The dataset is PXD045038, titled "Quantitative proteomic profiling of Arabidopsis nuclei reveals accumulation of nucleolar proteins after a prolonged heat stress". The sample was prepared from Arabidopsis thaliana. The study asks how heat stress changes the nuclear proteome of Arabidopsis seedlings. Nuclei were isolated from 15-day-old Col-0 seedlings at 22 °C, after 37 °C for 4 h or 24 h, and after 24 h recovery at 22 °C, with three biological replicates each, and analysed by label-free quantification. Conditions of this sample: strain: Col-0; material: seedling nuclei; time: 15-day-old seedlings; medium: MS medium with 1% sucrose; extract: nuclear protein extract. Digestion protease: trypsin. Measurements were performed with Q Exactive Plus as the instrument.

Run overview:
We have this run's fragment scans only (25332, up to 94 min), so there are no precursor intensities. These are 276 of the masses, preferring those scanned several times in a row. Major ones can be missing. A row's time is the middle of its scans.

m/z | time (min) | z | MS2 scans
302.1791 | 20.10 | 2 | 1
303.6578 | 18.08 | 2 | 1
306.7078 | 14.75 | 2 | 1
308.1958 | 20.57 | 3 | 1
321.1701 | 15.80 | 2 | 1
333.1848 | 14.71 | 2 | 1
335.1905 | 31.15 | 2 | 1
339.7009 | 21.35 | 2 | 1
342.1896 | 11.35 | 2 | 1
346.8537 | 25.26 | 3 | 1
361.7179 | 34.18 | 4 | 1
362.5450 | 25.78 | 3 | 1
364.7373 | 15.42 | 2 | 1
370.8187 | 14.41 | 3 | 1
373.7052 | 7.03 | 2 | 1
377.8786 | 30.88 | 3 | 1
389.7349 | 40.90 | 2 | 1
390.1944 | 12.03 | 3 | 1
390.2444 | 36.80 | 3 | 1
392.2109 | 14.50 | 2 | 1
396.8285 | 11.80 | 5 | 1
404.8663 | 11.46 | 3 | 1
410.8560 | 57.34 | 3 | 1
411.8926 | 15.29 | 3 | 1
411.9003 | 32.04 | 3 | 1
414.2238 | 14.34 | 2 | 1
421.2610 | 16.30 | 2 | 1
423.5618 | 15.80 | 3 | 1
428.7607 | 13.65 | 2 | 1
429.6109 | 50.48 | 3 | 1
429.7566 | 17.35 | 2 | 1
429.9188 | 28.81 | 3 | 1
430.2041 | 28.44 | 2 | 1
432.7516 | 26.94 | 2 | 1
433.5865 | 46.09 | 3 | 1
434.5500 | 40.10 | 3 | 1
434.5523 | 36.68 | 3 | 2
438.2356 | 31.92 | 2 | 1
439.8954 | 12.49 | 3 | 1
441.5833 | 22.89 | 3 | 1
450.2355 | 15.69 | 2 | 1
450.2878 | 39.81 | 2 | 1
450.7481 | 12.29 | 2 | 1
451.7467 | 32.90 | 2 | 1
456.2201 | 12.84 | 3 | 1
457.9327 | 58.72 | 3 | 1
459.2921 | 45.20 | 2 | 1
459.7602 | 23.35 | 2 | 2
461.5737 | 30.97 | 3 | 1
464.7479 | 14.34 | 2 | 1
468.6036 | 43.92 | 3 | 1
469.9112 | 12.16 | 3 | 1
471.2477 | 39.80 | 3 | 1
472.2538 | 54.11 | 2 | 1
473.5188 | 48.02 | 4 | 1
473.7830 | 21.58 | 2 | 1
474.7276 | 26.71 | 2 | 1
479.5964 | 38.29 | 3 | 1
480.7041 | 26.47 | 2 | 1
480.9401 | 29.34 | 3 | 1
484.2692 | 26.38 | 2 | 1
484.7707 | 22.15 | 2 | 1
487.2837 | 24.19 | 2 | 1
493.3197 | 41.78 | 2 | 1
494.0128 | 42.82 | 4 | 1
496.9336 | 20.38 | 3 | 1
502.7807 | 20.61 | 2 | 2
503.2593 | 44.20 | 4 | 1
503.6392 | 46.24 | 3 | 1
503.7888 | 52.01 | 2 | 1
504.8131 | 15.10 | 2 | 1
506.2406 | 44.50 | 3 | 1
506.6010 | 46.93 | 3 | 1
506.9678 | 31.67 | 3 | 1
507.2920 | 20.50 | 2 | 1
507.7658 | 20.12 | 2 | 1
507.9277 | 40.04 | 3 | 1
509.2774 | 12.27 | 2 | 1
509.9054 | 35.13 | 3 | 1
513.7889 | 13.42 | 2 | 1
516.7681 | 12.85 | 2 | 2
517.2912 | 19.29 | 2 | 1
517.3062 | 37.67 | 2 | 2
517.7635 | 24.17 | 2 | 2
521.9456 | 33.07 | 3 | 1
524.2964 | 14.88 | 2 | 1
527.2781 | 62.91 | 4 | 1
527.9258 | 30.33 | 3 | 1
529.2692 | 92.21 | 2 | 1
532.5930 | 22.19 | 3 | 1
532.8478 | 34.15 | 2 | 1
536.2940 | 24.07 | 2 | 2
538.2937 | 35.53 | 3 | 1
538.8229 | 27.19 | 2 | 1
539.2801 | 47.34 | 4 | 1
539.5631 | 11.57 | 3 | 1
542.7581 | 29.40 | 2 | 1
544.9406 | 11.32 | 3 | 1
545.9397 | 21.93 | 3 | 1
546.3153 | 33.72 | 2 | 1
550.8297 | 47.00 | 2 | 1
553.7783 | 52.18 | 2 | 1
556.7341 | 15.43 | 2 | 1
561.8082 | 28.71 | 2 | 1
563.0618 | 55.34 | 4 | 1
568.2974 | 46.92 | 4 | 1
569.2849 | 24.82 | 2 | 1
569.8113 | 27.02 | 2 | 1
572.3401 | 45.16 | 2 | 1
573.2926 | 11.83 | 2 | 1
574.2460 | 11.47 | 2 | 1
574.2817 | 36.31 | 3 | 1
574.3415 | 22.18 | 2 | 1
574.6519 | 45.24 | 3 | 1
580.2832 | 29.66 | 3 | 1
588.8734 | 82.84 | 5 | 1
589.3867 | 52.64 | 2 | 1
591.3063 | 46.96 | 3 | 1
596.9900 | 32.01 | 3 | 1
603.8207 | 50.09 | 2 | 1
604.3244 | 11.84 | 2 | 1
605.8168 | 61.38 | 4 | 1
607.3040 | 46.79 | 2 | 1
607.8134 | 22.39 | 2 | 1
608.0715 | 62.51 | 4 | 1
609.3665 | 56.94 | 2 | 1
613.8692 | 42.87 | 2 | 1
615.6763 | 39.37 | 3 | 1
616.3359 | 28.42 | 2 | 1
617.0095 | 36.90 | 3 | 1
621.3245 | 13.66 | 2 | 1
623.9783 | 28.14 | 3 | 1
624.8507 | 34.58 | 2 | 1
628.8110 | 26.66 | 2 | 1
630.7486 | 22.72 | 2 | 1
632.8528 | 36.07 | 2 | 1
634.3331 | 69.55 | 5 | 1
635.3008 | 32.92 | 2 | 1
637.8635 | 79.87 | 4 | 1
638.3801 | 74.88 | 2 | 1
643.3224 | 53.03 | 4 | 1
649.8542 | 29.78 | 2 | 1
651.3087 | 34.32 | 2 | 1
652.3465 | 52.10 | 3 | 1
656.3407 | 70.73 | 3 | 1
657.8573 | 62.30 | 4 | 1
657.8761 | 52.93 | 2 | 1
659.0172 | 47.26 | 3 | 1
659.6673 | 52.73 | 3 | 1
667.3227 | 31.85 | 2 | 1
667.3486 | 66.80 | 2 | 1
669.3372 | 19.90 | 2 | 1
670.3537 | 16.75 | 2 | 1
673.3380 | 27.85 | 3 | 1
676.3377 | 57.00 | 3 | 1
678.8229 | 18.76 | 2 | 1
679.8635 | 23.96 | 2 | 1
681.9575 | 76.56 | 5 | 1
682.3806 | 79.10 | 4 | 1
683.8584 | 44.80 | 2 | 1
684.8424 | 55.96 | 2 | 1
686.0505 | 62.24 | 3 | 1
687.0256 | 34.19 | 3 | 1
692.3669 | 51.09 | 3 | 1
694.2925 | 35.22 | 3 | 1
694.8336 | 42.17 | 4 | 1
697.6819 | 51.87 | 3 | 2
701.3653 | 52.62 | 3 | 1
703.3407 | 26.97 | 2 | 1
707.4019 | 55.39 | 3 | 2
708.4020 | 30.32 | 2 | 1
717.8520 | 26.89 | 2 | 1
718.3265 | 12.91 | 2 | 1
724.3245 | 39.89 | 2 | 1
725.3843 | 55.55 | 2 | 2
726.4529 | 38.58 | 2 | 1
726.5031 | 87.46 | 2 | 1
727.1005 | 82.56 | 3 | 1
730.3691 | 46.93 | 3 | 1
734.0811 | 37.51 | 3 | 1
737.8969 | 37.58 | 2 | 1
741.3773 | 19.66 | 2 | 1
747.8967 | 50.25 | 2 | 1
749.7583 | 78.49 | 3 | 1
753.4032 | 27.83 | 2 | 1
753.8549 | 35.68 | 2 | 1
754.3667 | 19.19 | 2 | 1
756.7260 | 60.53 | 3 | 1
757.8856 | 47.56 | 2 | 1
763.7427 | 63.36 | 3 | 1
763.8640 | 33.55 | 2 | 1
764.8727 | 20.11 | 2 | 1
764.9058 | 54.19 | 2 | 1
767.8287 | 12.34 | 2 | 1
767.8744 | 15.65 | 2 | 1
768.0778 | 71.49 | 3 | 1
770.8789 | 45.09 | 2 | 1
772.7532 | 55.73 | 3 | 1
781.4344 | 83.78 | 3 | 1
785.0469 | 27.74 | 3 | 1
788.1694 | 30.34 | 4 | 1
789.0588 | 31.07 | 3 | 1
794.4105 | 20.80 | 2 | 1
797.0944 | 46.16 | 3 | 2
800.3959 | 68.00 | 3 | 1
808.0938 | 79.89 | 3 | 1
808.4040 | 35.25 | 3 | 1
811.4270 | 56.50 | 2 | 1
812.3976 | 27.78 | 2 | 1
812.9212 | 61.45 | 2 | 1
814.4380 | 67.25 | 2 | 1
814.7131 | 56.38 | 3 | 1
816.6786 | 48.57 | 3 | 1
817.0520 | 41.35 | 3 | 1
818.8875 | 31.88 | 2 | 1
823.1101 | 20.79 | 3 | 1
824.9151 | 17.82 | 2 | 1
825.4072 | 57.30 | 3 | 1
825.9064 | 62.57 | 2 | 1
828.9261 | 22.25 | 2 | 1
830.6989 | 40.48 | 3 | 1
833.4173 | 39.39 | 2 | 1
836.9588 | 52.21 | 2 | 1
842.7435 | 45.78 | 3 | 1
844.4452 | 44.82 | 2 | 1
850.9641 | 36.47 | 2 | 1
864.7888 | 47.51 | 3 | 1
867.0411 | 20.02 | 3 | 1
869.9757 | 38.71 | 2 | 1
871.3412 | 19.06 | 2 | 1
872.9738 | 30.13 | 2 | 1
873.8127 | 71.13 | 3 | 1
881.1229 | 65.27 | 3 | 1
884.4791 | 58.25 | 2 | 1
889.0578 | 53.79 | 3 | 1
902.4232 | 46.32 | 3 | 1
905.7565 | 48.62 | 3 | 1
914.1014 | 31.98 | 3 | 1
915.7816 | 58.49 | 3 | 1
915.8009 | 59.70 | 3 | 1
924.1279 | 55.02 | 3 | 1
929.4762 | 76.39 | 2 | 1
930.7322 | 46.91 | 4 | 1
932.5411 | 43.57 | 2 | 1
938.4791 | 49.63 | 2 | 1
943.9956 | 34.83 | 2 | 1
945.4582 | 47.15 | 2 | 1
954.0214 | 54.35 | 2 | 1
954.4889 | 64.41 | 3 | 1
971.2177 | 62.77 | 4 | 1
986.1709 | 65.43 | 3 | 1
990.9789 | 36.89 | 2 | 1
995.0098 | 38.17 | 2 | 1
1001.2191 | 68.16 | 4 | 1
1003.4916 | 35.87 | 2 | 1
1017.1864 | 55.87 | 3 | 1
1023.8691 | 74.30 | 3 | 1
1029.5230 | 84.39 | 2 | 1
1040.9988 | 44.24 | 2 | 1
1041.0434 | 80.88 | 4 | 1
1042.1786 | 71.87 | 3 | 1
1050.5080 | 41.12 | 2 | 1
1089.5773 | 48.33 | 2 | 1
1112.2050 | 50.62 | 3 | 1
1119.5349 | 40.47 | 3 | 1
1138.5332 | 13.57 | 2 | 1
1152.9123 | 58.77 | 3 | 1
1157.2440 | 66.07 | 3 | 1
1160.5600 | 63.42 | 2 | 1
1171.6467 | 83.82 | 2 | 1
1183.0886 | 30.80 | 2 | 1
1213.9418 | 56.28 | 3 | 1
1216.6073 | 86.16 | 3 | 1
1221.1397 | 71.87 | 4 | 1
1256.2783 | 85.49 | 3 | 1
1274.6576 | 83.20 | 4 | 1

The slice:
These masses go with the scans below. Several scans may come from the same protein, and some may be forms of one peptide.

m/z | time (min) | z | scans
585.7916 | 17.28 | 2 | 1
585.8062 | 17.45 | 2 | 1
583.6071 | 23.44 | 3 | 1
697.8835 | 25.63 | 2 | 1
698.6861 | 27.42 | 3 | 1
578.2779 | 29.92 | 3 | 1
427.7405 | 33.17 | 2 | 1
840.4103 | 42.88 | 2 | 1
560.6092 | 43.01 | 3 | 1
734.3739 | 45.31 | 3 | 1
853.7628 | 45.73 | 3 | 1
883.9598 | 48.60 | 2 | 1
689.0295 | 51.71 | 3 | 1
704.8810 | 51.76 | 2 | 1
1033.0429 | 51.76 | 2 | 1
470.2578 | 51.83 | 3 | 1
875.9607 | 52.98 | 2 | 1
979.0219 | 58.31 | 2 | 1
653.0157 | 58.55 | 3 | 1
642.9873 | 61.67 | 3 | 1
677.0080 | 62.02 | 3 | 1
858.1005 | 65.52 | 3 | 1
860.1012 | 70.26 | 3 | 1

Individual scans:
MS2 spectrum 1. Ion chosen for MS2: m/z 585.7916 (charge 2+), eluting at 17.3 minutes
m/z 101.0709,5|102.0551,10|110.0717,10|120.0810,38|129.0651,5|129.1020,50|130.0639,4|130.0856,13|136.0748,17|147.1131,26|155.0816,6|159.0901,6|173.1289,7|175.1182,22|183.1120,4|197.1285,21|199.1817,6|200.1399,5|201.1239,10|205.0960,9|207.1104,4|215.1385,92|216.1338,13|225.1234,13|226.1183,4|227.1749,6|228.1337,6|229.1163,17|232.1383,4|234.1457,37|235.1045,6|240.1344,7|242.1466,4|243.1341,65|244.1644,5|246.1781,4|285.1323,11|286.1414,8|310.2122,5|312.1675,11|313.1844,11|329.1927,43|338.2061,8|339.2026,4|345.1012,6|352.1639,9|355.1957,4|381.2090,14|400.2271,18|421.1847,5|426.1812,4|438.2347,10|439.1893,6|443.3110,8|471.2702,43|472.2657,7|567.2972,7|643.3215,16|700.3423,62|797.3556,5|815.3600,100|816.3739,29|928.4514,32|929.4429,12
Proposed peptide: ELIDGGDAAPGR
How sure: 99%
Protein: CYP702A3 (AXX17_At4g17790, A0A178UT62)
Fragment ions:
  102.0551 a1
  155.0816 internal-PG
  175.1182 y1
  199.1817 internal-LI-CO
  201.1239 internal-ID-CO
  215.1385 a2
  225.1234 b2-H2O
  226.1183 internal-APG
  227.1749 internal-LI
  229.1163 internal-ID
  232.1383 y2
  240.1344 internal-AAP
  243.1341 b2
  285.1323 y6-NH3++
  286.1414 internal-IDG
  312.1675 y3-NH3
  329.1927 y3
  338.2061 b3-H2O
  345.1012 internal-DGGD
  400.2271 y4
  471.2702 y5
  643.3215 y7
  700.3423 y8
  797.3556 y9-H2O
  815.3600 y9
  928.4514 y10

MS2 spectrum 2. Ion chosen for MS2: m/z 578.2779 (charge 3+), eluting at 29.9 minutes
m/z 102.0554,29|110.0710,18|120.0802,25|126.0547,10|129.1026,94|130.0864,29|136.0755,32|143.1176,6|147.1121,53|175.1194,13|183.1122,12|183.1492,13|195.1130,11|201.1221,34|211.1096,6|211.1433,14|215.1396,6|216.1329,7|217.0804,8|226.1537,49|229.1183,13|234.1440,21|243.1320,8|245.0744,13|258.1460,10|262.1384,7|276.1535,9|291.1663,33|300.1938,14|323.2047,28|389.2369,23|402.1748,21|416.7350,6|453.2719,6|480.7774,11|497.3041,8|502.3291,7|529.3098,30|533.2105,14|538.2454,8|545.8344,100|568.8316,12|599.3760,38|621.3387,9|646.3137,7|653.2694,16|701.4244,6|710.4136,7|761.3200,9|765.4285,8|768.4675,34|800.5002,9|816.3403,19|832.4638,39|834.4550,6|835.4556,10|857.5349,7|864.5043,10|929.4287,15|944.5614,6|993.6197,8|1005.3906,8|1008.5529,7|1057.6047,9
Proposed peptide: TYHMIDEDEPILEK
How sure: 99%
Protein: Nucleosome assembly protein 1;2 (NAP1;2, Q9ZUP3)
Fragment ions:
  102.0554 imm(E)
  110.0710 imm(H)
  129.1026 y1-H2O
  130.0864 y1-NH3
  136.0755 imm(Y)
  147.1121 y1
  258.1460 y2-H2O
  276.1535 y2
  300.1938 y5++
  389.2369 y3
  402.1748 b3
  502.3291 y4
  533.2105 b4
  599.3760 y5
  646.3137 b5
  710.4136 y6-H2O
  761.3200 b6
  1005.3906 b8

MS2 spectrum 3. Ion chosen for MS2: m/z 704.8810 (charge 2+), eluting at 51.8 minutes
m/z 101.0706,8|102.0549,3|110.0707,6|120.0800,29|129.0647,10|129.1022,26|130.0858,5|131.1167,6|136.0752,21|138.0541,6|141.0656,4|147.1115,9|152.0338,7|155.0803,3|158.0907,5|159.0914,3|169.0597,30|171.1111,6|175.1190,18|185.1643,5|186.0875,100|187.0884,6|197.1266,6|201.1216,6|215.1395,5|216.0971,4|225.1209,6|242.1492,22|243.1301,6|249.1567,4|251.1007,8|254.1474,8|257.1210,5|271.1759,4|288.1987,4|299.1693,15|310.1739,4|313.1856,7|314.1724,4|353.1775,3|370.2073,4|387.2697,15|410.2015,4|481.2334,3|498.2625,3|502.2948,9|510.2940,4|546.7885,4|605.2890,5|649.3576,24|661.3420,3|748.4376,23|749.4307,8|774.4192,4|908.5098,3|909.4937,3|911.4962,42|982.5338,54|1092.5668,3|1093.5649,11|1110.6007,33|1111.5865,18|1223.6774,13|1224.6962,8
Proposed peptide: GQIQAYVFDVIR
How sure: 99%
Protein: Hypersensitive-induced response protein 1 (HIR1, Q9FM19)
Fragment ions:
  101.0706 imm(Q)
  120.0800 imm(F)
  136.0752 imm(Y)
  158.0907 a2
  169.0597 b2-NH3
  175.1190 y1
  186.0875 b2
  187.0884 b2 iso1
  242.1492 internal-QI
  271.1759 a3
  288.1987 y2
  299.1693 b3
  313.1856 internal-IQA
  370.2073 internal-QIQ
  387.2697 y3
  410.2015 b4-NH3
  481.2334 b5-NH3
  498.2625 b5
  502.2948 y4
  546.7885 y9-H2O++
  649.3576 y5
  661.3420 b6
  748.4376 y6
  911.4962 y7
  982.5338 y8
  1092.5668 y9-H2O
  1093.5649 y9-NH3
  1110.6007 y9
  1223.6774 y10

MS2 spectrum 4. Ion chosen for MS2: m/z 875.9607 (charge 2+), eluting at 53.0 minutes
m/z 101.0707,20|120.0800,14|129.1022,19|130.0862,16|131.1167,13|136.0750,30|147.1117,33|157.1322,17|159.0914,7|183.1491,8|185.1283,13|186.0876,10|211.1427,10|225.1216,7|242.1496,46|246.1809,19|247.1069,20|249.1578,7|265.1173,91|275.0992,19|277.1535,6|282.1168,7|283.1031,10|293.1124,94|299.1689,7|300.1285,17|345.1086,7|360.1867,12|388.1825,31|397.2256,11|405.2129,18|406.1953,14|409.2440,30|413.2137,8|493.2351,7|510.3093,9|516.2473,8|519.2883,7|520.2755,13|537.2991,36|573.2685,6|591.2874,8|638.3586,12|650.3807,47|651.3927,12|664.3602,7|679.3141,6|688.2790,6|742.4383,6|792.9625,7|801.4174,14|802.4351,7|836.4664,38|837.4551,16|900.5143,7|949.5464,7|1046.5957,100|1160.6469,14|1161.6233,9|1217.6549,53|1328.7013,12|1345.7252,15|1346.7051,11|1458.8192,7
Proposed peptide: EYLQGNPLWLQYVK
How sure: 99%
Protein: Small ribosomal subunit protein uS9c (RPS9, Q9XJ27)
Fragment ions:
  101.0707 imm(Q)
  129.1022 y1-H2O
  130.0862 y1-NH3
  136.0750 imm(Y)
  147.1117 y1
  159.0914 imm(W)
  183.1491 internal-PL-CO
  186.0876 internal-QG
  211.1427 internal-PL
  242.1496 internal-LQ
  246.1809 y2
  249.1578 internal-YL-CO
  265.1173 a2
  275.0992 b2-H2O
  277.1535 internal-YL
  293.1124 b2
  299.1689 internal-LQG
  300.1285 internal-QGN
  388.1825 b3-H2O
  397.2256 internal-PLW
  405.2129 internal-YLQ
  406.1953 b3
  409.2440 y3
  413.2137 internal-LQGN
  510.3093 internal-PLWL
  516.2473 b4-H2O
  519.2883 y4-H2O
  520.2755 y4-NH3
  537.2991 y4
  573.2685 b5-H2O
  591.2874 b5
  650.3807 y5
  836.4664 y6
  949.5464 y7
  1046.5957 y8
  1160.6469 y9
  1217.6549 y10
  1328.7013 y11-NH3
  1345.7252 y11
  1458.8192 y12

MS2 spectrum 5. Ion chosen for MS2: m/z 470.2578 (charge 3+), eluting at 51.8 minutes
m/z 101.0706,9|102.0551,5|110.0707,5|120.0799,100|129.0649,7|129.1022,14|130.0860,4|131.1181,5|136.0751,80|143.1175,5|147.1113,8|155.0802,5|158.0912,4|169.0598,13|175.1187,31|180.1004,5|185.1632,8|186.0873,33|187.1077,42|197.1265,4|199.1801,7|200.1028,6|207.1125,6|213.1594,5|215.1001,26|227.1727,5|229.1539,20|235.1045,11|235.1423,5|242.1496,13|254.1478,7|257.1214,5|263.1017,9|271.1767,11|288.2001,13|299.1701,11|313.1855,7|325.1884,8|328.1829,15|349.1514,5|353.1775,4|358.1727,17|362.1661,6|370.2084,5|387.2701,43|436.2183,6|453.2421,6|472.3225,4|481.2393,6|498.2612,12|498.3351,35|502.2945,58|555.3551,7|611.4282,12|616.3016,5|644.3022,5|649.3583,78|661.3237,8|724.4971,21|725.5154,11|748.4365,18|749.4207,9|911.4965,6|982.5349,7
Same neutral mass as scan 3, in a different charge state and at about the same time. Recurring here: scan 3's y1, y2, y3, y4, y5, y6, y7 and y8.
Proposed peptide: GQIQAYVFDVIR
How sure: 99%
Protein: Hypersensitive-induced response protein 1 (HIR1, Q9FM19)
Fragment ions:
  101.0706 imm(Q)
  120.0799 imm(F)
  136.0751 imm(Y)
  158.0912 a2
  169.0598 b2-NH3
  175.1187 y1
  185.1632 internal-VI-CO
  186.0873 b2
  187.1077 internal-DV-CO
  200.1028 internal-QA
  207.1125 internal-AY-CO
  213.1594 internal-VI
  215.1001 internal-DV
  235.1045 internal-AY
  242.1496 internal-QI
  263.1017 internal-FD
  271.1767 a3
  288.2001 y2
  299.1701 b3
  313.1855 internal-IQA
  325.1884 y5++
  328.1829 internal-DVI
  370.2084 internal-QIQ
  387.2701 y3
  481.2393 b5-NH3
  498.2612 b5
  502.2945 y4
  644.3022 b6-NH3
  649.3583 y5
  661.3237 b6
  748.4365 y6
  911.4965 y7
  982.5349 y8

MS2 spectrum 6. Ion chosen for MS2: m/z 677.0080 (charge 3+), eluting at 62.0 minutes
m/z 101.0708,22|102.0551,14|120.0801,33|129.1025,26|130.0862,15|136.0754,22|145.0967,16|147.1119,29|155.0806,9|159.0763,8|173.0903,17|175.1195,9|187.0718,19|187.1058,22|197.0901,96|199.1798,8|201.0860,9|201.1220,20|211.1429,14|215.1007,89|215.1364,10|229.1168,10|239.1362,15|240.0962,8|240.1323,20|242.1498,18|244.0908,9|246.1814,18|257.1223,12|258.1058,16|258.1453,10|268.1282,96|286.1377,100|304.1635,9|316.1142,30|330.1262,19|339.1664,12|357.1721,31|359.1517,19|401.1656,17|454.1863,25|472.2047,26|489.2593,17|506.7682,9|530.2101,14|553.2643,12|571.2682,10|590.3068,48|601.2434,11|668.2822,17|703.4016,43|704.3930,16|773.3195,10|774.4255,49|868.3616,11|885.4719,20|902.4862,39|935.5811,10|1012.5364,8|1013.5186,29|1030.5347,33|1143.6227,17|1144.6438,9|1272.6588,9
Proposed peptide: [Acetyl]-ATAADVDAEIQQALTNEVK
How sure: 99%
Protein: Small ribosomal subunit protein uS7y (RPS5B, P51427)
Fragment ions:
  101.0708 imm(Q)
  102.0551 imm(E)
  129.1025 y1-H2O
  130.0862 y1-NH3
  145.0967 internal-TA-CO
  147.1119 y1
  155.0806 internal-TA-H2O
  173.0903 internal-TA
  187.1058 a2
  197.0901 b2-H2O
  201.0860 internal-AE
  201.1220 internal-EV-CO
  215.1007 b2
  215.1364 internal-LT
  229.1168 internal-EV
  242.1498 internal-IQ
  244.0908 internal-NE
  246.1814 y2
  257.1223 internal-QQ
  258.1058 internal-AAD
  258.1453 a3
  268.1282 b3-H2O
  286.1377 b3
  330.1262 internal-DVD
  339.1664 b4-H2O
  357.1721 b4
  359.1517 internal-TAAD
  401.1656 internal-ADVD
  454.1863 b5-H2O
  472.2047 b5
  489.2593 y4
  506.7682 y9-H2O++
  553.2643 b6-H2O
  571.2682 b6
  590.3068 y5
  668.2822 b7-H2O
  703.4016 y6
  774.4255 y7
  868.3616 b9-H2O
  885.4719 y8-NH3
  902.4862 y8
  1012.5364 y9-H2O
  1013.5186 y9-NH3
  1030.5347 y9
  1143.6227 y10
  1272.6588 y11

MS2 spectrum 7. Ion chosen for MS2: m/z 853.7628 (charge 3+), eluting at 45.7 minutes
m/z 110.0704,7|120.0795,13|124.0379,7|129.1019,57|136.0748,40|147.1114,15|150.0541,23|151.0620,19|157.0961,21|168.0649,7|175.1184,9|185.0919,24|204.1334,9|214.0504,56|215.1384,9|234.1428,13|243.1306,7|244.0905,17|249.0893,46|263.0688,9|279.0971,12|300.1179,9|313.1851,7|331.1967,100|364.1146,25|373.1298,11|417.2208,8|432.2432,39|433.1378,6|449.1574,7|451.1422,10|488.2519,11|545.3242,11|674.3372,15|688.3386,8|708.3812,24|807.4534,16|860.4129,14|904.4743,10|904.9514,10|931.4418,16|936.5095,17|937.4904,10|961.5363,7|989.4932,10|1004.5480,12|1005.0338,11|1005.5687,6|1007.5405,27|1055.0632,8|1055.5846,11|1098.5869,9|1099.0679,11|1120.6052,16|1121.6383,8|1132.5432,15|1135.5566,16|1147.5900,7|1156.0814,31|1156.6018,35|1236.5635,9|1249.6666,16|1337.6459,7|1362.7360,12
Proposed peptide: TM[Oxidation]DSTSLTSEKLELAEVYLTPSK
How sure: 99%
Protein: Proteasome subunit alpha type-4-A (PAC1, O81148)
Fragment ions:
  129.1019 y1-H2O
  136.0748 imm(Y)
  147.1114 y1
  157.0961 y3-H2O++
  185.0919 b2-CH4SO
  215.1384 internal-LT
  234.1428 y2
  243.1306 internal-LE
  249.0893 b2
  263.0688 internal-M[Oxidation]D
  300.1179 b3-CH4SO
  313.1851 y3-H2O
  331.1967 y3
  364.1146 b3
  432.2432 y4
  433.1378 b4-H2O
  451.1422 b4
  545.3242 y5
  708.3812 y6
  807.4534 y7
  904.4743 y16++
  936.5095 y8
  1004.5480 y18++
  1007.5405 y9
  1055.0632 y19++
  1098.5869 y20++
  1120.6052 y10
  1147.5900 y21-NH3++
  1156.0814 y21++
  1249.6666 y11
  1362.7360 y12

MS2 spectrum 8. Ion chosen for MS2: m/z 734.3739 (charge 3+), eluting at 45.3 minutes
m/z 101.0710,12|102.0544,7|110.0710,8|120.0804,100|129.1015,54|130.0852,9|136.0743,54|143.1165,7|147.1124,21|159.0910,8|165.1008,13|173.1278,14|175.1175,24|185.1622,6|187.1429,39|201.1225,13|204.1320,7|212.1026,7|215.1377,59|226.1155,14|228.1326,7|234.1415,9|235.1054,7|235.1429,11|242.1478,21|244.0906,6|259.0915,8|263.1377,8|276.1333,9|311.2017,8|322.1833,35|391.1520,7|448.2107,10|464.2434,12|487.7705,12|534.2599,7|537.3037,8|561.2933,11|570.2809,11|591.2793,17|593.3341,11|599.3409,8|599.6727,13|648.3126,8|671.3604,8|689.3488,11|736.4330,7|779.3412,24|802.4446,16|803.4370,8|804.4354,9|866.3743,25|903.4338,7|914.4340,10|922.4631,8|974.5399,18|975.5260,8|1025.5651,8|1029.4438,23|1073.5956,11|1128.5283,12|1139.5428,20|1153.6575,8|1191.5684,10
Proposed peptide: IQHLTPNIGVVYSGMGPDFR
How sure: 99%
Protein: Proteasome subunit alpha type-2-A (PAB1, O23708)
Fragment ions:
  101.0710 imm(Q)
  110.0710 imm(H)
  120.0804 imm(F)
  136.0743 imm(Y)
  175.1175 y1
  187.1429 internal-LT-CO
  212.1026 internal-PN
  215.1377 internal-LT
  228.1326 internal-NI
  235.1429 internal-VY-CO
  242.1478 b2
  263.1377 internal-VY
  322.1833 y2
  487.7705 b9++
  534.2599 y4
  537.3037 b10++
  591.2793 y5
  593.3341 b5
  779.3412 y7
  804.4354 b7
  866.3743 y8
  903.4338 y17-NH3++
  974.5399 b9
  1029.4438 y9
  1073.5956 b10

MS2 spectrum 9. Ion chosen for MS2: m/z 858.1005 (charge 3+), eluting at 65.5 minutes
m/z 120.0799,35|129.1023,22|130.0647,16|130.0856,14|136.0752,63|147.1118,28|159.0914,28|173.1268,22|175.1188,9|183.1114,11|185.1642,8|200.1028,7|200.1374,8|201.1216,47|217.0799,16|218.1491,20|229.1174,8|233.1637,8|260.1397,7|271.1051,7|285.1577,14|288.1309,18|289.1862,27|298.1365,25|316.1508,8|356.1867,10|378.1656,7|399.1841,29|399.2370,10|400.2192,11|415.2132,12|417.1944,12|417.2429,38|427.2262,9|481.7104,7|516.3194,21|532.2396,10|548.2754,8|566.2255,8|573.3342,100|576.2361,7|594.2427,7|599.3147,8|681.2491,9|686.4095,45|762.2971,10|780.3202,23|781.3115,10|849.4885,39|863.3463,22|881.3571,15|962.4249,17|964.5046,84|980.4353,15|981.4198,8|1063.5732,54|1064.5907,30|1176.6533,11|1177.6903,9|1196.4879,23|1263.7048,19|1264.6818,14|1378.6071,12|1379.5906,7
Proposed peptide: WTYDDVTVTDISLVDYIGVQAAK
How sure: 99%
Protein: Small ribosomal subunit protein uS7y (RPS5B, P51427)
Fragment ions:
  129.1023 y1-H2O
  130.0856 y1-NH3
  136.0752 imm(Y)
  147.1118 y1
  159.0914 imm(W)
  200.1028 internal-QA
  200.1374 y2-H2O
  201.1216 y2-NH3
  217.0799 internal-TD
  218.1491 y2
  229.1174 internal-DI
  260.1397 a2
  288.1309 b2
  289.1862 y3
  298.1365 internal-DVT-H2O
  316.1508 internal-DVT
  378.1656 internal-VDY
  399.2370 y4-H2O
  400.2192 y4-NH3
  417.1944 internal-TVTD
  417.2429 y4
  516.3194 y5
  566.2255 b4
  573.3342 y6
  681.2491 b5
  686.4095 y7
  762.2971 b6-H2O
  780.3202 b6
  849.4885 y8
  863.3463 b7-H2O
  881.3571 b7
  962.4249 b8-H2O
  964.5046 y9
  980.4353 b8
  1063.5732 y10
  1176.6533 y11
  1196.4879 b10
  1263.7048 y12
  1378.6071 b12-H2O

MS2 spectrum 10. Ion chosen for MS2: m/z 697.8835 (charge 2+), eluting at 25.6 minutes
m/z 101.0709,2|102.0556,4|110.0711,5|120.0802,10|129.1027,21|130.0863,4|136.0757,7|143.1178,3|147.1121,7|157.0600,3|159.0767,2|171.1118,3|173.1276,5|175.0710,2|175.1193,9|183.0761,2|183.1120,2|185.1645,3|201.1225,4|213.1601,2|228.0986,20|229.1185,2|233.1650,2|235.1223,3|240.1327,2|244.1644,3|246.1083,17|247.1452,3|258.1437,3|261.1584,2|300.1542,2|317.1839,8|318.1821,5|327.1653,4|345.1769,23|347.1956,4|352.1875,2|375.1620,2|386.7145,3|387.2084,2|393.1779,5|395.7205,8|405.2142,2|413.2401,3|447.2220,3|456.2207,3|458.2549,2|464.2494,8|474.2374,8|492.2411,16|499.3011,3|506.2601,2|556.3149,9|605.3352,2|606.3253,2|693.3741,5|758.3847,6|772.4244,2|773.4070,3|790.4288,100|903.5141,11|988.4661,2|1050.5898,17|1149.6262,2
Proposed peptide: SSAVFIPHGPGAVR
How sure: 99%
Protein: Hypersensitive-induced response protein 1 (HIR1, Q9FM19)
Fragment ions:
  110.0711 imm(H)
  120.0802 imm(F)
  143.1178 internal-AV-CO
  157.0600 b2-H2O
  159.0767 internal-SA
  171.1118 internal-AV
  175.0710 b2
  175.1193 y1
  228.0986 b3-H2O
  233.1650 internal-FI-CO
  240.1327 internal-SAV-H2O
  246.1083 b3
  247.1452 internal-VF
  258.1437 internal-SAV
  261.1584 internal-FI
  317.1839 a4
  318.1821 internal-AVF
  327.1653 b4-H2O
  345.1769 b4
  347.1956 y7++
  387.2084 y8-NH3++
  395.7205 y8++
  405.2142 internal-SAVF
  464.2494 a5
  474.2374 b5-H2O
  492.2411 b5
  499.3011 y5
  556.3149 y6
  605.3352 b6
  693.3741 y7
  773.4070 y8-NH3
  790.4288 y8
  903.5141 y9
  1050.5898 y10

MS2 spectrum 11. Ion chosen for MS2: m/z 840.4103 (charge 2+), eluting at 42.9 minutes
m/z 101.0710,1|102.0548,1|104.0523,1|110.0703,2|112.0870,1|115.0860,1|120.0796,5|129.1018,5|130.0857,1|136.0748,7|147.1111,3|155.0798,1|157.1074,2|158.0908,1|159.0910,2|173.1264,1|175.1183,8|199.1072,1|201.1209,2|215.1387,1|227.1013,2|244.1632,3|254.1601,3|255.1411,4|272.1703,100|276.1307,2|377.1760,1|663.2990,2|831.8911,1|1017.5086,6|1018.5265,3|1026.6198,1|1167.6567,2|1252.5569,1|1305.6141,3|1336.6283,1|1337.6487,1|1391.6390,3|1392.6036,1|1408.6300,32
Proposed peptide: RPPGYAFLDFEDPR
How sure: 90%
Protein: Serine/arginine-rich splicing factor RSZ22 (RSZ22, O81126)
Fragment ions:
  102.0548 imm(E)
  112.0870 imm(R-NH3)
  120.0796 imm(F)
  136.0748 imm(Y)
  155.0798 internal-PG
  157.1074 y1-H2O
  158.0908 y1-NH3
  175.1183 y1
  254.1601 b2
  255.1411 y2-NH3
  272.1703 y2
  663.2990 y5
  831.8911 prec-NH3++
  1017.5086 b9
  1408.6300 b12

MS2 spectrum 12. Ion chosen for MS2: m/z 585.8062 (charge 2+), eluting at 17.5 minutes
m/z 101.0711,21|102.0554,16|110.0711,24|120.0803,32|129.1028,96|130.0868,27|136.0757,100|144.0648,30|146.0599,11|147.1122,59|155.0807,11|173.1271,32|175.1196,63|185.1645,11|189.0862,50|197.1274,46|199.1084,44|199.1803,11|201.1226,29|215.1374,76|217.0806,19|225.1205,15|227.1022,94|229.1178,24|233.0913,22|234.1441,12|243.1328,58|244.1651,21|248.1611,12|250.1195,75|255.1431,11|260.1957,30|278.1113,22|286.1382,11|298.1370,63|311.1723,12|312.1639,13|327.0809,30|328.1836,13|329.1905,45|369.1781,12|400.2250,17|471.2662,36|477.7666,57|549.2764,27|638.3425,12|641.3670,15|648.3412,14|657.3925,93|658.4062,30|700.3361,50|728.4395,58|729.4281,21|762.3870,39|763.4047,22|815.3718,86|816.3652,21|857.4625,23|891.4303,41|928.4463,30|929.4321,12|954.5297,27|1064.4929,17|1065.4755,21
Proposed peptide: DTPEAPGIAATK
How sure: 99%
Protein: Dicarboxylate transporter 2.1, chloroplastic (DIT2-1, Q9FMF7)
Fragment ions:
  102.0554 imm(E)
  129.1028 y1-H2O
  130.0868 y1-NH3
  147.1122 y1
  189.0862 a2
  217.0806 b2
  248.1611 y2
  286.1382 a3
  298.1370 internal-PEA
  477.7666 y10++
  657.3925 y7
  728.4395 y8
  857.4625 y9
  954.5297 y10
Further peaks fit a co-eluting peptide: ELIDGGDAAPGR (2+), giving y1 175.1196, b2 243.1328, y3 329.1905, y5 471.2662, y8 700.3361, y10 928.4463

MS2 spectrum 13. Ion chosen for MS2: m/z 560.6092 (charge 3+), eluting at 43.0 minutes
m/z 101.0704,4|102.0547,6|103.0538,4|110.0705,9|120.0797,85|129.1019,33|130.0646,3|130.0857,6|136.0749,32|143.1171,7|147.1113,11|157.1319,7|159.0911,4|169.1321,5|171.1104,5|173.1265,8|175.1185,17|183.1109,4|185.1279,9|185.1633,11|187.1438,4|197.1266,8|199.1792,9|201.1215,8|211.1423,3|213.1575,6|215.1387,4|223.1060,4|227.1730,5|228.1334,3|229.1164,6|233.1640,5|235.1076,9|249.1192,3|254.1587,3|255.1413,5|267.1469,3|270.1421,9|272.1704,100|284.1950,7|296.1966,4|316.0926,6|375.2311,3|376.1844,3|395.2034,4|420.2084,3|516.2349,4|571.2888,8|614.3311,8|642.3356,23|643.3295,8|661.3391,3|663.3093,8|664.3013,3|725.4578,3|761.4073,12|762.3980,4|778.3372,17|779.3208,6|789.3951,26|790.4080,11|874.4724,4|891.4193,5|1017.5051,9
Same neutral mass as scan 11, at another charge and at about the same time. Recurring here: scan 11's b2, b9, y1, y2 and y5.
Proposed peptide: RPPGYAFLDFEDPR
How sure: 99%
Protein: Serine/arginine-rich splicing factor RSZ22 (RSZ22, O81126)
Fragment ions:
  102.0547 imm(E)
  120.0797 imm(F)
  136.0749 imm(Y)
  175.1185 y1
  201.1215 internal-LD-CO
  229.1164 internal-LD
  235.1076 internal-YA
  254.1587 b2
  255.1413 y2-NH3
  272.1704 y2
  376.1844 internal-FLD
  395.2034 b7++
  516.2349 y4
  571.2888 b5
  642.3356 b6
  663.3093 y5
  761.4073 a7
  778.3372 y6
  789.3951 b7
  891.4193 y7
  1017.5051 b9

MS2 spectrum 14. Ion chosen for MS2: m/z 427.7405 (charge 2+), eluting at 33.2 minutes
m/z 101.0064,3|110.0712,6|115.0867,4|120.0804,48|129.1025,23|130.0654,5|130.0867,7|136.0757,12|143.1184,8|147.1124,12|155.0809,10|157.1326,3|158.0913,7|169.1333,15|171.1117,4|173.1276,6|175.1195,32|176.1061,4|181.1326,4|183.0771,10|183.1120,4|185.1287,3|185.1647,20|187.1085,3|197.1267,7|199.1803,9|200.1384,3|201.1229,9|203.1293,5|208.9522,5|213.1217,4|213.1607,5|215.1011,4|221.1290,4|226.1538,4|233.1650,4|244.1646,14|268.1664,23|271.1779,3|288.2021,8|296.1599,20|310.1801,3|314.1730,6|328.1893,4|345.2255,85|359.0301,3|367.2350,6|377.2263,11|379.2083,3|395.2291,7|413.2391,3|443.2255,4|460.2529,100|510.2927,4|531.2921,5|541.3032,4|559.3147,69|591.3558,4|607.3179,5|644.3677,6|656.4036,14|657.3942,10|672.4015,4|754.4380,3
Proposed peptide: [Gln->pyro-Glu]-QAIVDGLR
How sure: 99%
Protein: Hypersensitive-induced response protein 1 (HIR1, Q9FM19) (or a close relative)
Fragment ions:
  143.1184 internal-GL-CO
  155.0809 a2
  157.1326 internal-AI-CO
  158.0913 y1-NH3
  171.1117 internal-GL
  175.1195 y1
  183.0771 b2
  185.1287 internal-AI
  185.1647 internal-IV-CO
  187.1085 internal-VD-CO
  213.1607 internal-IV
  215.1011 internal-VD
  268.1664 a3
  271.1779 y2-NH3
  288.2021 y2
  296.1599 b3
  328.1893 y6-NH3++
  345.2255 y3
  367.2350 a4
  395.2291 b4
  443.2255 y4-NH3
  460.2529 y4
  541.3032 y5-H2O
  559.3147 y5
  672.4015 y6

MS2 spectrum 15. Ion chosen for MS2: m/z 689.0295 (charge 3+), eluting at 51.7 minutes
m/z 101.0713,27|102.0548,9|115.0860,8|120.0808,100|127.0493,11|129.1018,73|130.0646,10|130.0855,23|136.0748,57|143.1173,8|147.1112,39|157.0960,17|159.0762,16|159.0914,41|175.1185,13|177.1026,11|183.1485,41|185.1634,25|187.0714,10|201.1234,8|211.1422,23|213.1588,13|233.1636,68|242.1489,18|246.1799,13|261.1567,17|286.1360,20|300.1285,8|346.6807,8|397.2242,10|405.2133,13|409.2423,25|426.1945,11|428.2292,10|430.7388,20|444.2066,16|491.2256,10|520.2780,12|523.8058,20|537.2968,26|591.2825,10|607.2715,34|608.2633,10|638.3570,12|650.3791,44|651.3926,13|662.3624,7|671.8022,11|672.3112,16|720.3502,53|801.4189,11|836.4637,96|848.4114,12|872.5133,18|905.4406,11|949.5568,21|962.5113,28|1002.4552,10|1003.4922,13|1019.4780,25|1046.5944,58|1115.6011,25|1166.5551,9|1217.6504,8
Compared with scan 4, this peptide measures about 314.16 Da heavier. Recurring here: that scan's y2, y3, y4, y5, y6, y7, y8 and y10. Shifted by that mass: that scan's b2 to 607.2715 (b5 here), b3 to 720.3502 (b6 here), b5 to 905.4406 (b8 here).
Proposed peptide: DAKEYLQGNPLWLQYVK
How sure: 99%
Protein: Small ribosomal subunit protein uS9c (RPS9, Q9XJ27)
Fragment ions:
  101.0713 imm(Q)
  102.0548 imm(E)
  129.1018 y1-H2O
  130.0855 y1-NH3
  136.0748 imm(Y)
  147.1112 y1
  159.0762 a2
  159.0914 imm(W)
  183.1485 internal-PL-CO
  187.0714 b2
  211.1422 internal-PL
  242.1489 internal-LQ
  246.1799 y2
  300.1285 internal-QGN
  397.2242 internal-PLW
  405.2133 internal-YLQ
  409.2423 y3
  426.1945 b4-H2O
  428.2292 internal-WLQ
  444.2066 b4
  520.2780 y4-NH3
  523.8058 y8++
  537.2968 y4
  607.2715 b5
  650.3791 y5
  720.3502 b6
  836.4637 y6
  848.4114 b7
  905.4406 b8
  949.5568 y7
  1002.4552 b9-NH3
  1019.4780 b9
  1046.5944 y8
  1217.6504 y10

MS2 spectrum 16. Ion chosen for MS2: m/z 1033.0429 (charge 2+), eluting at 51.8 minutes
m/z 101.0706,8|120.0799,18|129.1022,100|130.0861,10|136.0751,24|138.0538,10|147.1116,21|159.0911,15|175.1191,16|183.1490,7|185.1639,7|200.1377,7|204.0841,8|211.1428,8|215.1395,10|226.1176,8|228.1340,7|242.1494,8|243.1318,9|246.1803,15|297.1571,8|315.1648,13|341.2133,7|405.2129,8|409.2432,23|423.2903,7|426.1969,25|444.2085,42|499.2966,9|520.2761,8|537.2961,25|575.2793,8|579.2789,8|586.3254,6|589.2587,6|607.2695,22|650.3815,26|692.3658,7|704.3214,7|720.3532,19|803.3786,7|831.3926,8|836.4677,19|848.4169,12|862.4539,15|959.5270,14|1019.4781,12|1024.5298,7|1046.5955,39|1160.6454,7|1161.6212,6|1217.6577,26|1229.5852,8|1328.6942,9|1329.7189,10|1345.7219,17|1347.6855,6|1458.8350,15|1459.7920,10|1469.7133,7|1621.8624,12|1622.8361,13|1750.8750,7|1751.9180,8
The same neutral mass as scan 15, at another charge and at about the same time. Recurring here: that scan's y1, y2, y3, y4, y5, y6, y8 and y10.
Proposed peptide: DAKEYLQGNPLWLQYVK
How sure: 99%
Protein: Small ribosomal subunit protein uS9c (RPS9, Q9XJ27)
Fragment ions:
  101.0706 imm(Q)
  129.1022 y1-H2O
  130.0861 y1-NH3
  136.0751 imm(Y)
  147.1116 y1
  159.0911 imm(W)
  183.1490 internal-PL-CO
  200.1377 internal-AK
  211.1428 internal-PL
  242.1494 internal-LQ
  246.1803 y2
  297.1571 b3-H2O
  315.1648 b3
  405.2129 internal-YLQ
  409.2432 y3
  426.1969 b4-H2O
  444.2085 b4
  520.2761 y4-NH3
  537.2961 y4
  579.2789 a5
  589.2587 b5-H2O
  607.2695 b5
  650.3815 y5
  720.3532 b6
  831.3926 b7-NH3
  836.4677 y6
  848.4169 b7
  1019.4781 b9
  1024.5298 prec-NH3++
  1046.5955 y8
  1160.6454 y9
  1217.6577 y10
  1328.6942 y11-NH3
  1345.7219 y11
  1621.8624 y13

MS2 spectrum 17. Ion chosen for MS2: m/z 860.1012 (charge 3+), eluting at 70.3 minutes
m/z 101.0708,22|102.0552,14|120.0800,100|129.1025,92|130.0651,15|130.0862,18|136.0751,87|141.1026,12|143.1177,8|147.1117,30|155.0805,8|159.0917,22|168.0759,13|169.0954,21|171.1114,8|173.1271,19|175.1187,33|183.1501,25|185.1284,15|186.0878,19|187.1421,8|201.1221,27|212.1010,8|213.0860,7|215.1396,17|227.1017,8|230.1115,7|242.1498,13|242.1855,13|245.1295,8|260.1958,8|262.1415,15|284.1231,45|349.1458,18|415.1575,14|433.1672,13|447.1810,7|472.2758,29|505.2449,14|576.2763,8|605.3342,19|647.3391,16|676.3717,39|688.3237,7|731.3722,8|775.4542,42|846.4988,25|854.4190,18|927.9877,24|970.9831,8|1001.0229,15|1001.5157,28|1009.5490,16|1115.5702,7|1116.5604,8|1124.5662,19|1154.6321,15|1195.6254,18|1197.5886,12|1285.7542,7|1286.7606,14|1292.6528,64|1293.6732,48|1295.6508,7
Proposed peptide: QGYTQFGGLRPFGVSFLFAGWDK
How sure: 90%
Protein: Proteasome subunit alpha type-4-A (PAC1, O81148)
Fragment ions:
  101.0708 a1
  120.0800 imm(F)
  129.1025 y1-H2O
  130.0862 y1-NH3
  136.0751 imm(Y)
  147.1117 y1
  159.0917 imm(W)
  168.0759 b2-H2O
  186.0878 b2
  262.1415 y2
  349.1458 b3
  433.1672 b4-NH3
  505.2449 y4
  576.2763 y5
  854.4190 prec-NH3+++
  1001.0229 y18++
  1001.5157 y18++ iso1
  1115.5702 y20++

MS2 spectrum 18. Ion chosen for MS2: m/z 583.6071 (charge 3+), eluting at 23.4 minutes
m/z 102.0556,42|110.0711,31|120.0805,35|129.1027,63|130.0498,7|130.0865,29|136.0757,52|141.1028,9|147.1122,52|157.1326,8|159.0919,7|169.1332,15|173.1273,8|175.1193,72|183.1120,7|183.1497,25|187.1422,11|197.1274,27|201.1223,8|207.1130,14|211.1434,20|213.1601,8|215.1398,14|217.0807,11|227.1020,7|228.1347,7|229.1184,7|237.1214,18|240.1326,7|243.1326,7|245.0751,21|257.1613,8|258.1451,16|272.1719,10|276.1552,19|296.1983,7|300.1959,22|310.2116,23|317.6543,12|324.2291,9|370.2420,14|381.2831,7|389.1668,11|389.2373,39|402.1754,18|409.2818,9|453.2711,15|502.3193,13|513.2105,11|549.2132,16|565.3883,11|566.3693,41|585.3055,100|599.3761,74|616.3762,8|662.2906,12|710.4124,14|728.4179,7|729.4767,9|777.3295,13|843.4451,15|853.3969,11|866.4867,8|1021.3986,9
Relative to scan 2, the neutral mass is about 15.99 Da heavier. The peaks in common include that scan's b3, y1, y2, y3, y4, y5 and y5++. Shifted by that mass: scan 2's b5 to 662.2906, b8 to 1021.3986.
Proposed peptide: TYHM[Oxidation]IDEDEPILEK
How sure: 99%
Protein: Nucleosome assembly protein 1;2 (NAP1;2, Q9ZUP3)
Fragment ions:
  102.0556 imm(E)
  110.0711 imm(H)
  129.1027 y1-H2O
  130.0865 y1-NH3
  136.0757 imm(Y)
  147.1122 y1
  237.1214 a2
  258.1451 y2-H2O
  276.1552 y2
  300.1959 y5++
  324.2291 internal-PIL
  389.1668 b6++
  389.2373 y3
  402.1754 b3
  453.2711 internal-EPIL
  502.3193 y4
  513.2105 internal-HM[Oxidation]ID
  549.2132 b4
  599.3761 y5
  662.2906 b5
  710.4124 y6-H2O
  728.4179 y6
  777.3295 b6
  843.4451 y7
  1021.3986 b8

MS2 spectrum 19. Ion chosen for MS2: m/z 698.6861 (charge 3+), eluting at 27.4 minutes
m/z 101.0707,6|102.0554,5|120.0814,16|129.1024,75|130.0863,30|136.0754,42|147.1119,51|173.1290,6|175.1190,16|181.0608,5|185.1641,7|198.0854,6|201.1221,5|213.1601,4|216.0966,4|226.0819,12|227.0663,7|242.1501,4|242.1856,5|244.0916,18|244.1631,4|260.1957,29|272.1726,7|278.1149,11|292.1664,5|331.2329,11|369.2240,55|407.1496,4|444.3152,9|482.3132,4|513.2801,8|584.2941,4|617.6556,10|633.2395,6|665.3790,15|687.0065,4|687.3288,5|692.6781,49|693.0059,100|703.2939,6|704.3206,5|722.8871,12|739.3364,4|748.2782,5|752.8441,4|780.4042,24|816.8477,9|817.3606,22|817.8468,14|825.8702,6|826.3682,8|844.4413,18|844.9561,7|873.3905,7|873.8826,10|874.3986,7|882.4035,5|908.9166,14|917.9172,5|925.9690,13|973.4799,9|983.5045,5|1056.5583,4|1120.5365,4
Proposed peptide: QDYKDDATREEAVELALK
How sure: 99%
Protein: Proteasome subunit alpha type-4-A (PAC1, O81148)
Fragment ions:
  101.0707 a1
  102.0554 imm(E)
  129.1024 y1-H2O
  130.0863 y1-NH3
  136.0754 imm(Y)
  147.1119 y1
  216.0966 a2
  226.0819 b2-H2O
  227.0663 b2-NH3
  242.1856 y2-H2O
  244.0916 b2
  260.1957 y2
  292.1664 internal-YK
  331.2329 y3
  407.1496 b3
  444.3152 y4
  617.6556 y16+++
  633.2395 b5-NH3
  665.3790 y12++
  692.6781 prec-H2O+++
  693.0059 prec-NH3+++
  703.2939 b12-NH3++
  722.8871 y13++
  748.2782 b6-NH3
  752.8441 b13-NH3++
  780.4042 y14++
  816.8477 b14-H2O++
  817.3606 b14-NH3++
  825.8702 b14++
  826.3682 b14++ iso1
  844.4413 y15++
  873.3905 b15-H2O++
  873.8826 b15-NH3++
  882.4035 b15++
  908.9166 b16-H2O++
  917.9172 b16++
  925.9690 y16++
  983.5045 y17++

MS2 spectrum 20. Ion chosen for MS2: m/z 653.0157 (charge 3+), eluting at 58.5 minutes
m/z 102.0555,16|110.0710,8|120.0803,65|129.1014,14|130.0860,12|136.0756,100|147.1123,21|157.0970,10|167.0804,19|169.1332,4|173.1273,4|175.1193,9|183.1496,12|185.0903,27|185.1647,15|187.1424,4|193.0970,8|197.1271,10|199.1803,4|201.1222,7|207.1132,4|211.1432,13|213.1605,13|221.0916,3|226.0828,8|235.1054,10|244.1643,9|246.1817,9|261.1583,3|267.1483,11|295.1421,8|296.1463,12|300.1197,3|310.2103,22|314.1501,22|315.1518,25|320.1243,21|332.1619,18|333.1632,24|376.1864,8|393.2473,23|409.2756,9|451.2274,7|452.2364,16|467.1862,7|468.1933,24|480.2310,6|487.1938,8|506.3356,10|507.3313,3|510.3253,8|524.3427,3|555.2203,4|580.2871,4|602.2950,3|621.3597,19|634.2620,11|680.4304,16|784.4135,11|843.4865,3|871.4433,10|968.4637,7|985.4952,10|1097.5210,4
Proposed peptide: VPLVTLGYENSYDIFVK
How sure: 99%
Protein: Small ribosomal subunit protein uS9c (RPS9, Q9XJ27)
Fragment ions:
  102.0555 imm(E)
  120.0803 imm(F)
  129.1014 y1-H2O
  130.0860 y1-NH3
  136.0756 imm(Y)
  147.1123 y1
  169.1332 a2
  173.1273 internal-VT-CO
  183.1496 internal-PL-CO
  185.1647 internal-LV-CO
  193.0970 internal-GY-CO
  197.1271 b2
  201.1222 internal-VT
  211.1432 internal-PL
  213.1605 internal-LV
  221.0916 internal-GY
  246.1817 y2
  261.1583 internal-IF
  310.2103 b3
  376.1864 internal-DIF
  393.2473 y3
  409.2756 b4
  506.3356 y4
  510.3253 b5
  524.3427 internal-PLVTL
  621.3597 y5
  680.4304 b7
  784.4135 y6
  843.4865 b8
  871.4433 y7
  968.4637 y8-NH3
  985.4952 y8
  1097.5210 y9-NH3

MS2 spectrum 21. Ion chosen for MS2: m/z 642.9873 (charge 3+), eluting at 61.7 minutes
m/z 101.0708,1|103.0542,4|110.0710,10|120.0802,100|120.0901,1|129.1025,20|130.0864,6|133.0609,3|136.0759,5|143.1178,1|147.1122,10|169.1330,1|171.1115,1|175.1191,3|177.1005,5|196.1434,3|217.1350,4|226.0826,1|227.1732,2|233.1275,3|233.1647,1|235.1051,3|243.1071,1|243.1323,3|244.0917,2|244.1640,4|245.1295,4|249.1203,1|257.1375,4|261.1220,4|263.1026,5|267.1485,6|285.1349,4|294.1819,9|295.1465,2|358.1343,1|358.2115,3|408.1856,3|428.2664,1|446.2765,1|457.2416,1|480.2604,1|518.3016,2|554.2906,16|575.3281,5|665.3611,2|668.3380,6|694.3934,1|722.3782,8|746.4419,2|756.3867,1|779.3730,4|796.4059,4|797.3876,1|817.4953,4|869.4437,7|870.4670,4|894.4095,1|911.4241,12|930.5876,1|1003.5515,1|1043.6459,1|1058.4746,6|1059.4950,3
Proposed peptide: GFKLEFFFDQNPYFK
How sure: 99%
Protein: Nucleosome assembly protein 1;2 (NAP1;2, Q9ZUP3) (or a close relative)
Fragment ions:
  101.0708 imm(Q)
  120.0802 imm(F)
  129.1025 y1-H2O
  130.0864 y1-NH3
  136.0759 imm(Y)
  147.1122 y1
  177.1005 a2
  233.1275 internal-PY-CO
  235.1051 internal-FD-CO
  243.1071 internal-QN
  243.1323 internal-LE
  244.0917 internal-DQ
  261.1220 internal-PY
  263.1026 internal-FD
  294.1819 y2
  358.1343 internal-DQN
  428.2664 b4-H2O
  446.2765 b4
  457.2416 y3
  554.2906 y4
  575.3281 b5
  668.3380 y5
  694.3934 a6
  722.3782 b6
  779.3730 y6-NH3
  796.4059 y6
  869.4437 b7
  894.4095 y7-NH3
  911.4241 y7
  1058.4746 y8

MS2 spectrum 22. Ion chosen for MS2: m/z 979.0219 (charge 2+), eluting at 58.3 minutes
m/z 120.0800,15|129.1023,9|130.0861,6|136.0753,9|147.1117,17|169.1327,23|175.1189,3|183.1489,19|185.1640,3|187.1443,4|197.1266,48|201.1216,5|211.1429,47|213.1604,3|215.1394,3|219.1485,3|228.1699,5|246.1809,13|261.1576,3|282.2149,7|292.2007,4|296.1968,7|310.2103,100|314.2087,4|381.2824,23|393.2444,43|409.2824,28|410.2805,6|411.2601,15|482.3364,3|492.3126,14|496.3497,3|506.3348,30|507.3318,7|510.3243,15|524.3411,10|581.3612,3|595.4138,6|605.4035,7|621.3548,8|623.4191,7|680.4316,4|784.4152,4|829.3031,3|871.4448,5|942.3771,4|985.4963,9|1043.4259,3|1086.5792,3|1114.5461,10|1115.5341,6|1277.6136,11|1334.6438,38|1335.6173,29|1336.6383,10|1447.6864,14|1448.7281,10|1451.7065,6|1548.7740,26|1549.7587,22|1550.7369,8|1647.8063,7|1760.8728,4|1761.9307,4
Same neutral mass as scan 20, in a different charge state and at about the same time. Recurring here: scan 20's y1, y2, y3, y4, y5, y6, y7 and y8.
Proposed peptide: VPLVTLGYENSYDIFVK
How sure: 99%
Protein: Small ribosomal subunit protein uS9c (RPS9, Q9XJ27)
Fragment ions:
  120.0800 imm(F)
  129.1023 y1-H2O
  130.0861 y1-NH3
  136.0753 imm(Y)
  147.1117 y1
  169.1327 a2
  183.1489 internal-PL-CO
  185.1640 internal-LV-CO
  187.1443 internal-TL-CO
  197.1266 b2
  201.1216 internal-VT
  211.1429 internal-PL
  213.1604 internal-LV
  215.1394 internal-TL
  228.1699 y2-H2O
  246.1809 y2
  261.1576 internal-IF
  282.2149 a3
  292.2007 b3-H2O
  296.1968 internal-LVT-H2O
  310.2103 b3
  314.2087 internal-LVT
  381.2824 a4
  393.2444 y3
  409.2824 b4
  411.2601 internal-PLVT
  492.3126 b5-H2O
  506.3348 y4
  510.3243 b5
  524.3411 internal-PLVTL
  581.3612 internal-PLVTLG
  595.4138 a6
  605.4035 b6-H2O
  621.3548 y5
  623.4191 b6
  680.4316 b7
  784.4152 y6
  871.4448 y7
  985.4963 y8
  1086.5792 b10
  1114.5461 y9
  1277.6136 y10
  1334.6438 y11
  1447.6864 y12
  1451.7065 b13
  1548.7740 y13
  1647.8063 y14

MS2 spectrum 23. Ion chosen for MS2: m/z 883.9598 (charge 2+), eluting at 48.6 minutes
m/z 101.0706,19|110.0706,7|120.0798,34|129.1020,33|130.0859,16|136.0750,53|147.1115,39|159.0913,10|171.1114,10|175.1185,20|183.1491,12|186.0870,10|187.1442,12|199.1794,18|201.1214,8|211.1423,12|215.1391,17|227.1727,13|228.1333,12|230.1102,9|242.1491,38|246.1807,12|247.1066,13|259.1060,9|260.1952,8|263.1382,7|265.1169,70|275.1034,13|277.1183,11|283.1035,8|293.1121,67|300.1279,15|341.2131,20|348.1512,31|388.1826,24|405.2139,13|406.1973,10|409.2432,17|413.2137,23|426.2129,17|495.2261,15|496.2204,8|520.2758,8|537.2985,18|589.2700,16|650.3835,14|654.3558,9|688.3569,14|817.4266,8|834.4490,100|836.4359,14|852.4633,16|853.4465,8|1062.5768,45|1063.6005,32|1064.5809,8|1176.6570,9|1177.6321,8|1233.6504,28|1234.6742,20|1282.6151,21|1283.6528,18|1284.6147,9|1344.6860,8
Against scan 4, this peptide measures about 16.00 Da heavier. Shared peaks include that scan's b2, b3, y1, y2, y3, y4 and y5. Moved by the same mass: scan 4's y6 to 852.4633, y9 to 1176.6570, y10 to 1233.6504.
Proposed peptide: EYLQGNPLW[Oxidation]LQYVK
How sure: 90%
Protein: Small ribosomal subunit protein uS9c (RPS9, Q9XJ27)
Fragment ions:
  101.0706 imm(Q)
  129.1020 y1-H2O
  130.0859 y1-NH3
  136.0750 imm(Y)
  147.1115 y1
  159.0913 imm(W)
  246.1807 y2
  265.1169 a2
  275.1034 b2-H2O
  293.1121 b2
  300.1279 internal-QGN
  388.1826 b3-H2O
  405.2139 internal-YLQ
  406.1973 b3
  409.2432 y3
  413.2137 internal-PLW[Oxidation]
  520.2758 y4-NH3
  537.2985 y4
  650.3835 y5
  654.3558 internal-PLW[Oxidation]LQ
  817.4266 internal-PLW[Oxidation]LQY
  852.4633 y6
  1176.6570 y9
  1233.6504 y10
  1344.6860 y11-NH3

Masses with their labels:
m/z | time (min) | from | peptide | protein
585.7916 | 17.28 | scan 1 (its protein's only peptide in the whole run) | ELIDGGDAAPGR | CYP702A3 (A0A178UT62) (rests on one peptide)
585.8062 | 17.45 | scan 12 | DTPEAPGIAATK | DIT2-1
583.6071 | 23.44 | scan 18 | TYHM[Oxidation]IDEDEPILEK | NAP1;2
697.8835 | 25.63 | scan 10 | SSAVFIPHGPGAVR | HIR1
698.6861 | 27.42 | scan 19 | QDYKDDATREEAVELALK | PAC1
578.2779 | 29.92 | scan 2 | TYHMIDEDEPILEK | NAP1;2
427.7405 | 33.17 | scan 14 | [Gln->pyro-Glu]-QAIVDGLR | HIR1 (or a close relative)
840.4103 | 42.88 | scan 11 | RPPGYAFLDFEDPR | RSZ22
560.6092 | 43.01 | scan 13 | RPPGYAFLDFEDPR | RSZ22
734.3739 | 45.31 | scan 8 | IQHLTPNIGVVYSGMGPDFR | PAB1
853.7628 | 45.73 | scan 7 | TM[Oxidation]DSTSLTSEKLELAEVYLTPSK | PAC1
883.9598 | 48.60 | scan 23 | EYLQGNPLW[Oxidation]LQYVK | RPS9
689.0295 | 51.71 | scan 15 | DAKEYLQGNPLWLQYVK | RPS9
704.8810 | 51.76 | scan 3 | GQIQAYVFDVIR | HIR1
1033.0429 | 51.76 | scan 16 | DAKEYLQGNPLWLQYVK | RPS9
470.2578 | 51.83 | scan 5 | GQIQAYVFDVIR | HIR1
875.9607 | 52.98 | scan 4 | EYLQGNPLWLQYVK | RPS9
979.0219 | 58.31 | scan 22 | VPLVTLGYENSYDIFVK | RPS9
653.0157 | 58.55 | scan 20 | VPLVTLGYENSYDIFVK | RPS9
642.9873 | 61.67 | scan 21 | GFKLEFFFDQNPYFK | NAP1;2 (or a close relative)
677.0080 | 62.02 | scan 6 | [Acetyl]-ATAADVDAEIQQALTNEVK | RPS5B
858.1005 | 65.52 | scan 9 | WTYDDVTVTDISLVDYIGVQAAK | RPS5B
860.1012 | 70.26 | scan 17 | QGYTQFGGLRPFGVSFLFAGWDK | PAC1

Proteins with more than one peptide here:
- Scans 2, 18 and 21: 2 peptides of Nucleosome assembly protein 1;2 (NAP1;2, Q9ZUP3). These scans cover residues 168-182 and 189-202 of its 379 residues. 1 of the peptides could also come from a close relative.
- Scans 3, 5, 10 and 14: 3 peptides of Hypersensitive-induced response protein 1 (HIR1, Q9FM19). These scans cover residues 95-106, 208-215 and 255-268 of its 286 residues. 1 of the peptides could also come from a close relative.
- Scans 4, 15, 16, 20, 22 and 23: 3 peptides of Small ribosomal subunit protein uS9c (RPS9, Q9XJ27). These scans cover residues 111-144 of its 208 residues.
- Scans 6 and 9: 2 peptides of Small ribosomal subunit protein uS7y (RPS5B, P51427). These scans cover residues 2-20 and 25-47 of its 207 residues.
- Scans 7, 17 and 19: 3 peptides of Proteasome subunit alpha type-4-A (PAC1, O81148). These scans cover residues 119-141, 177-194 and 199-221 of its 250 residues.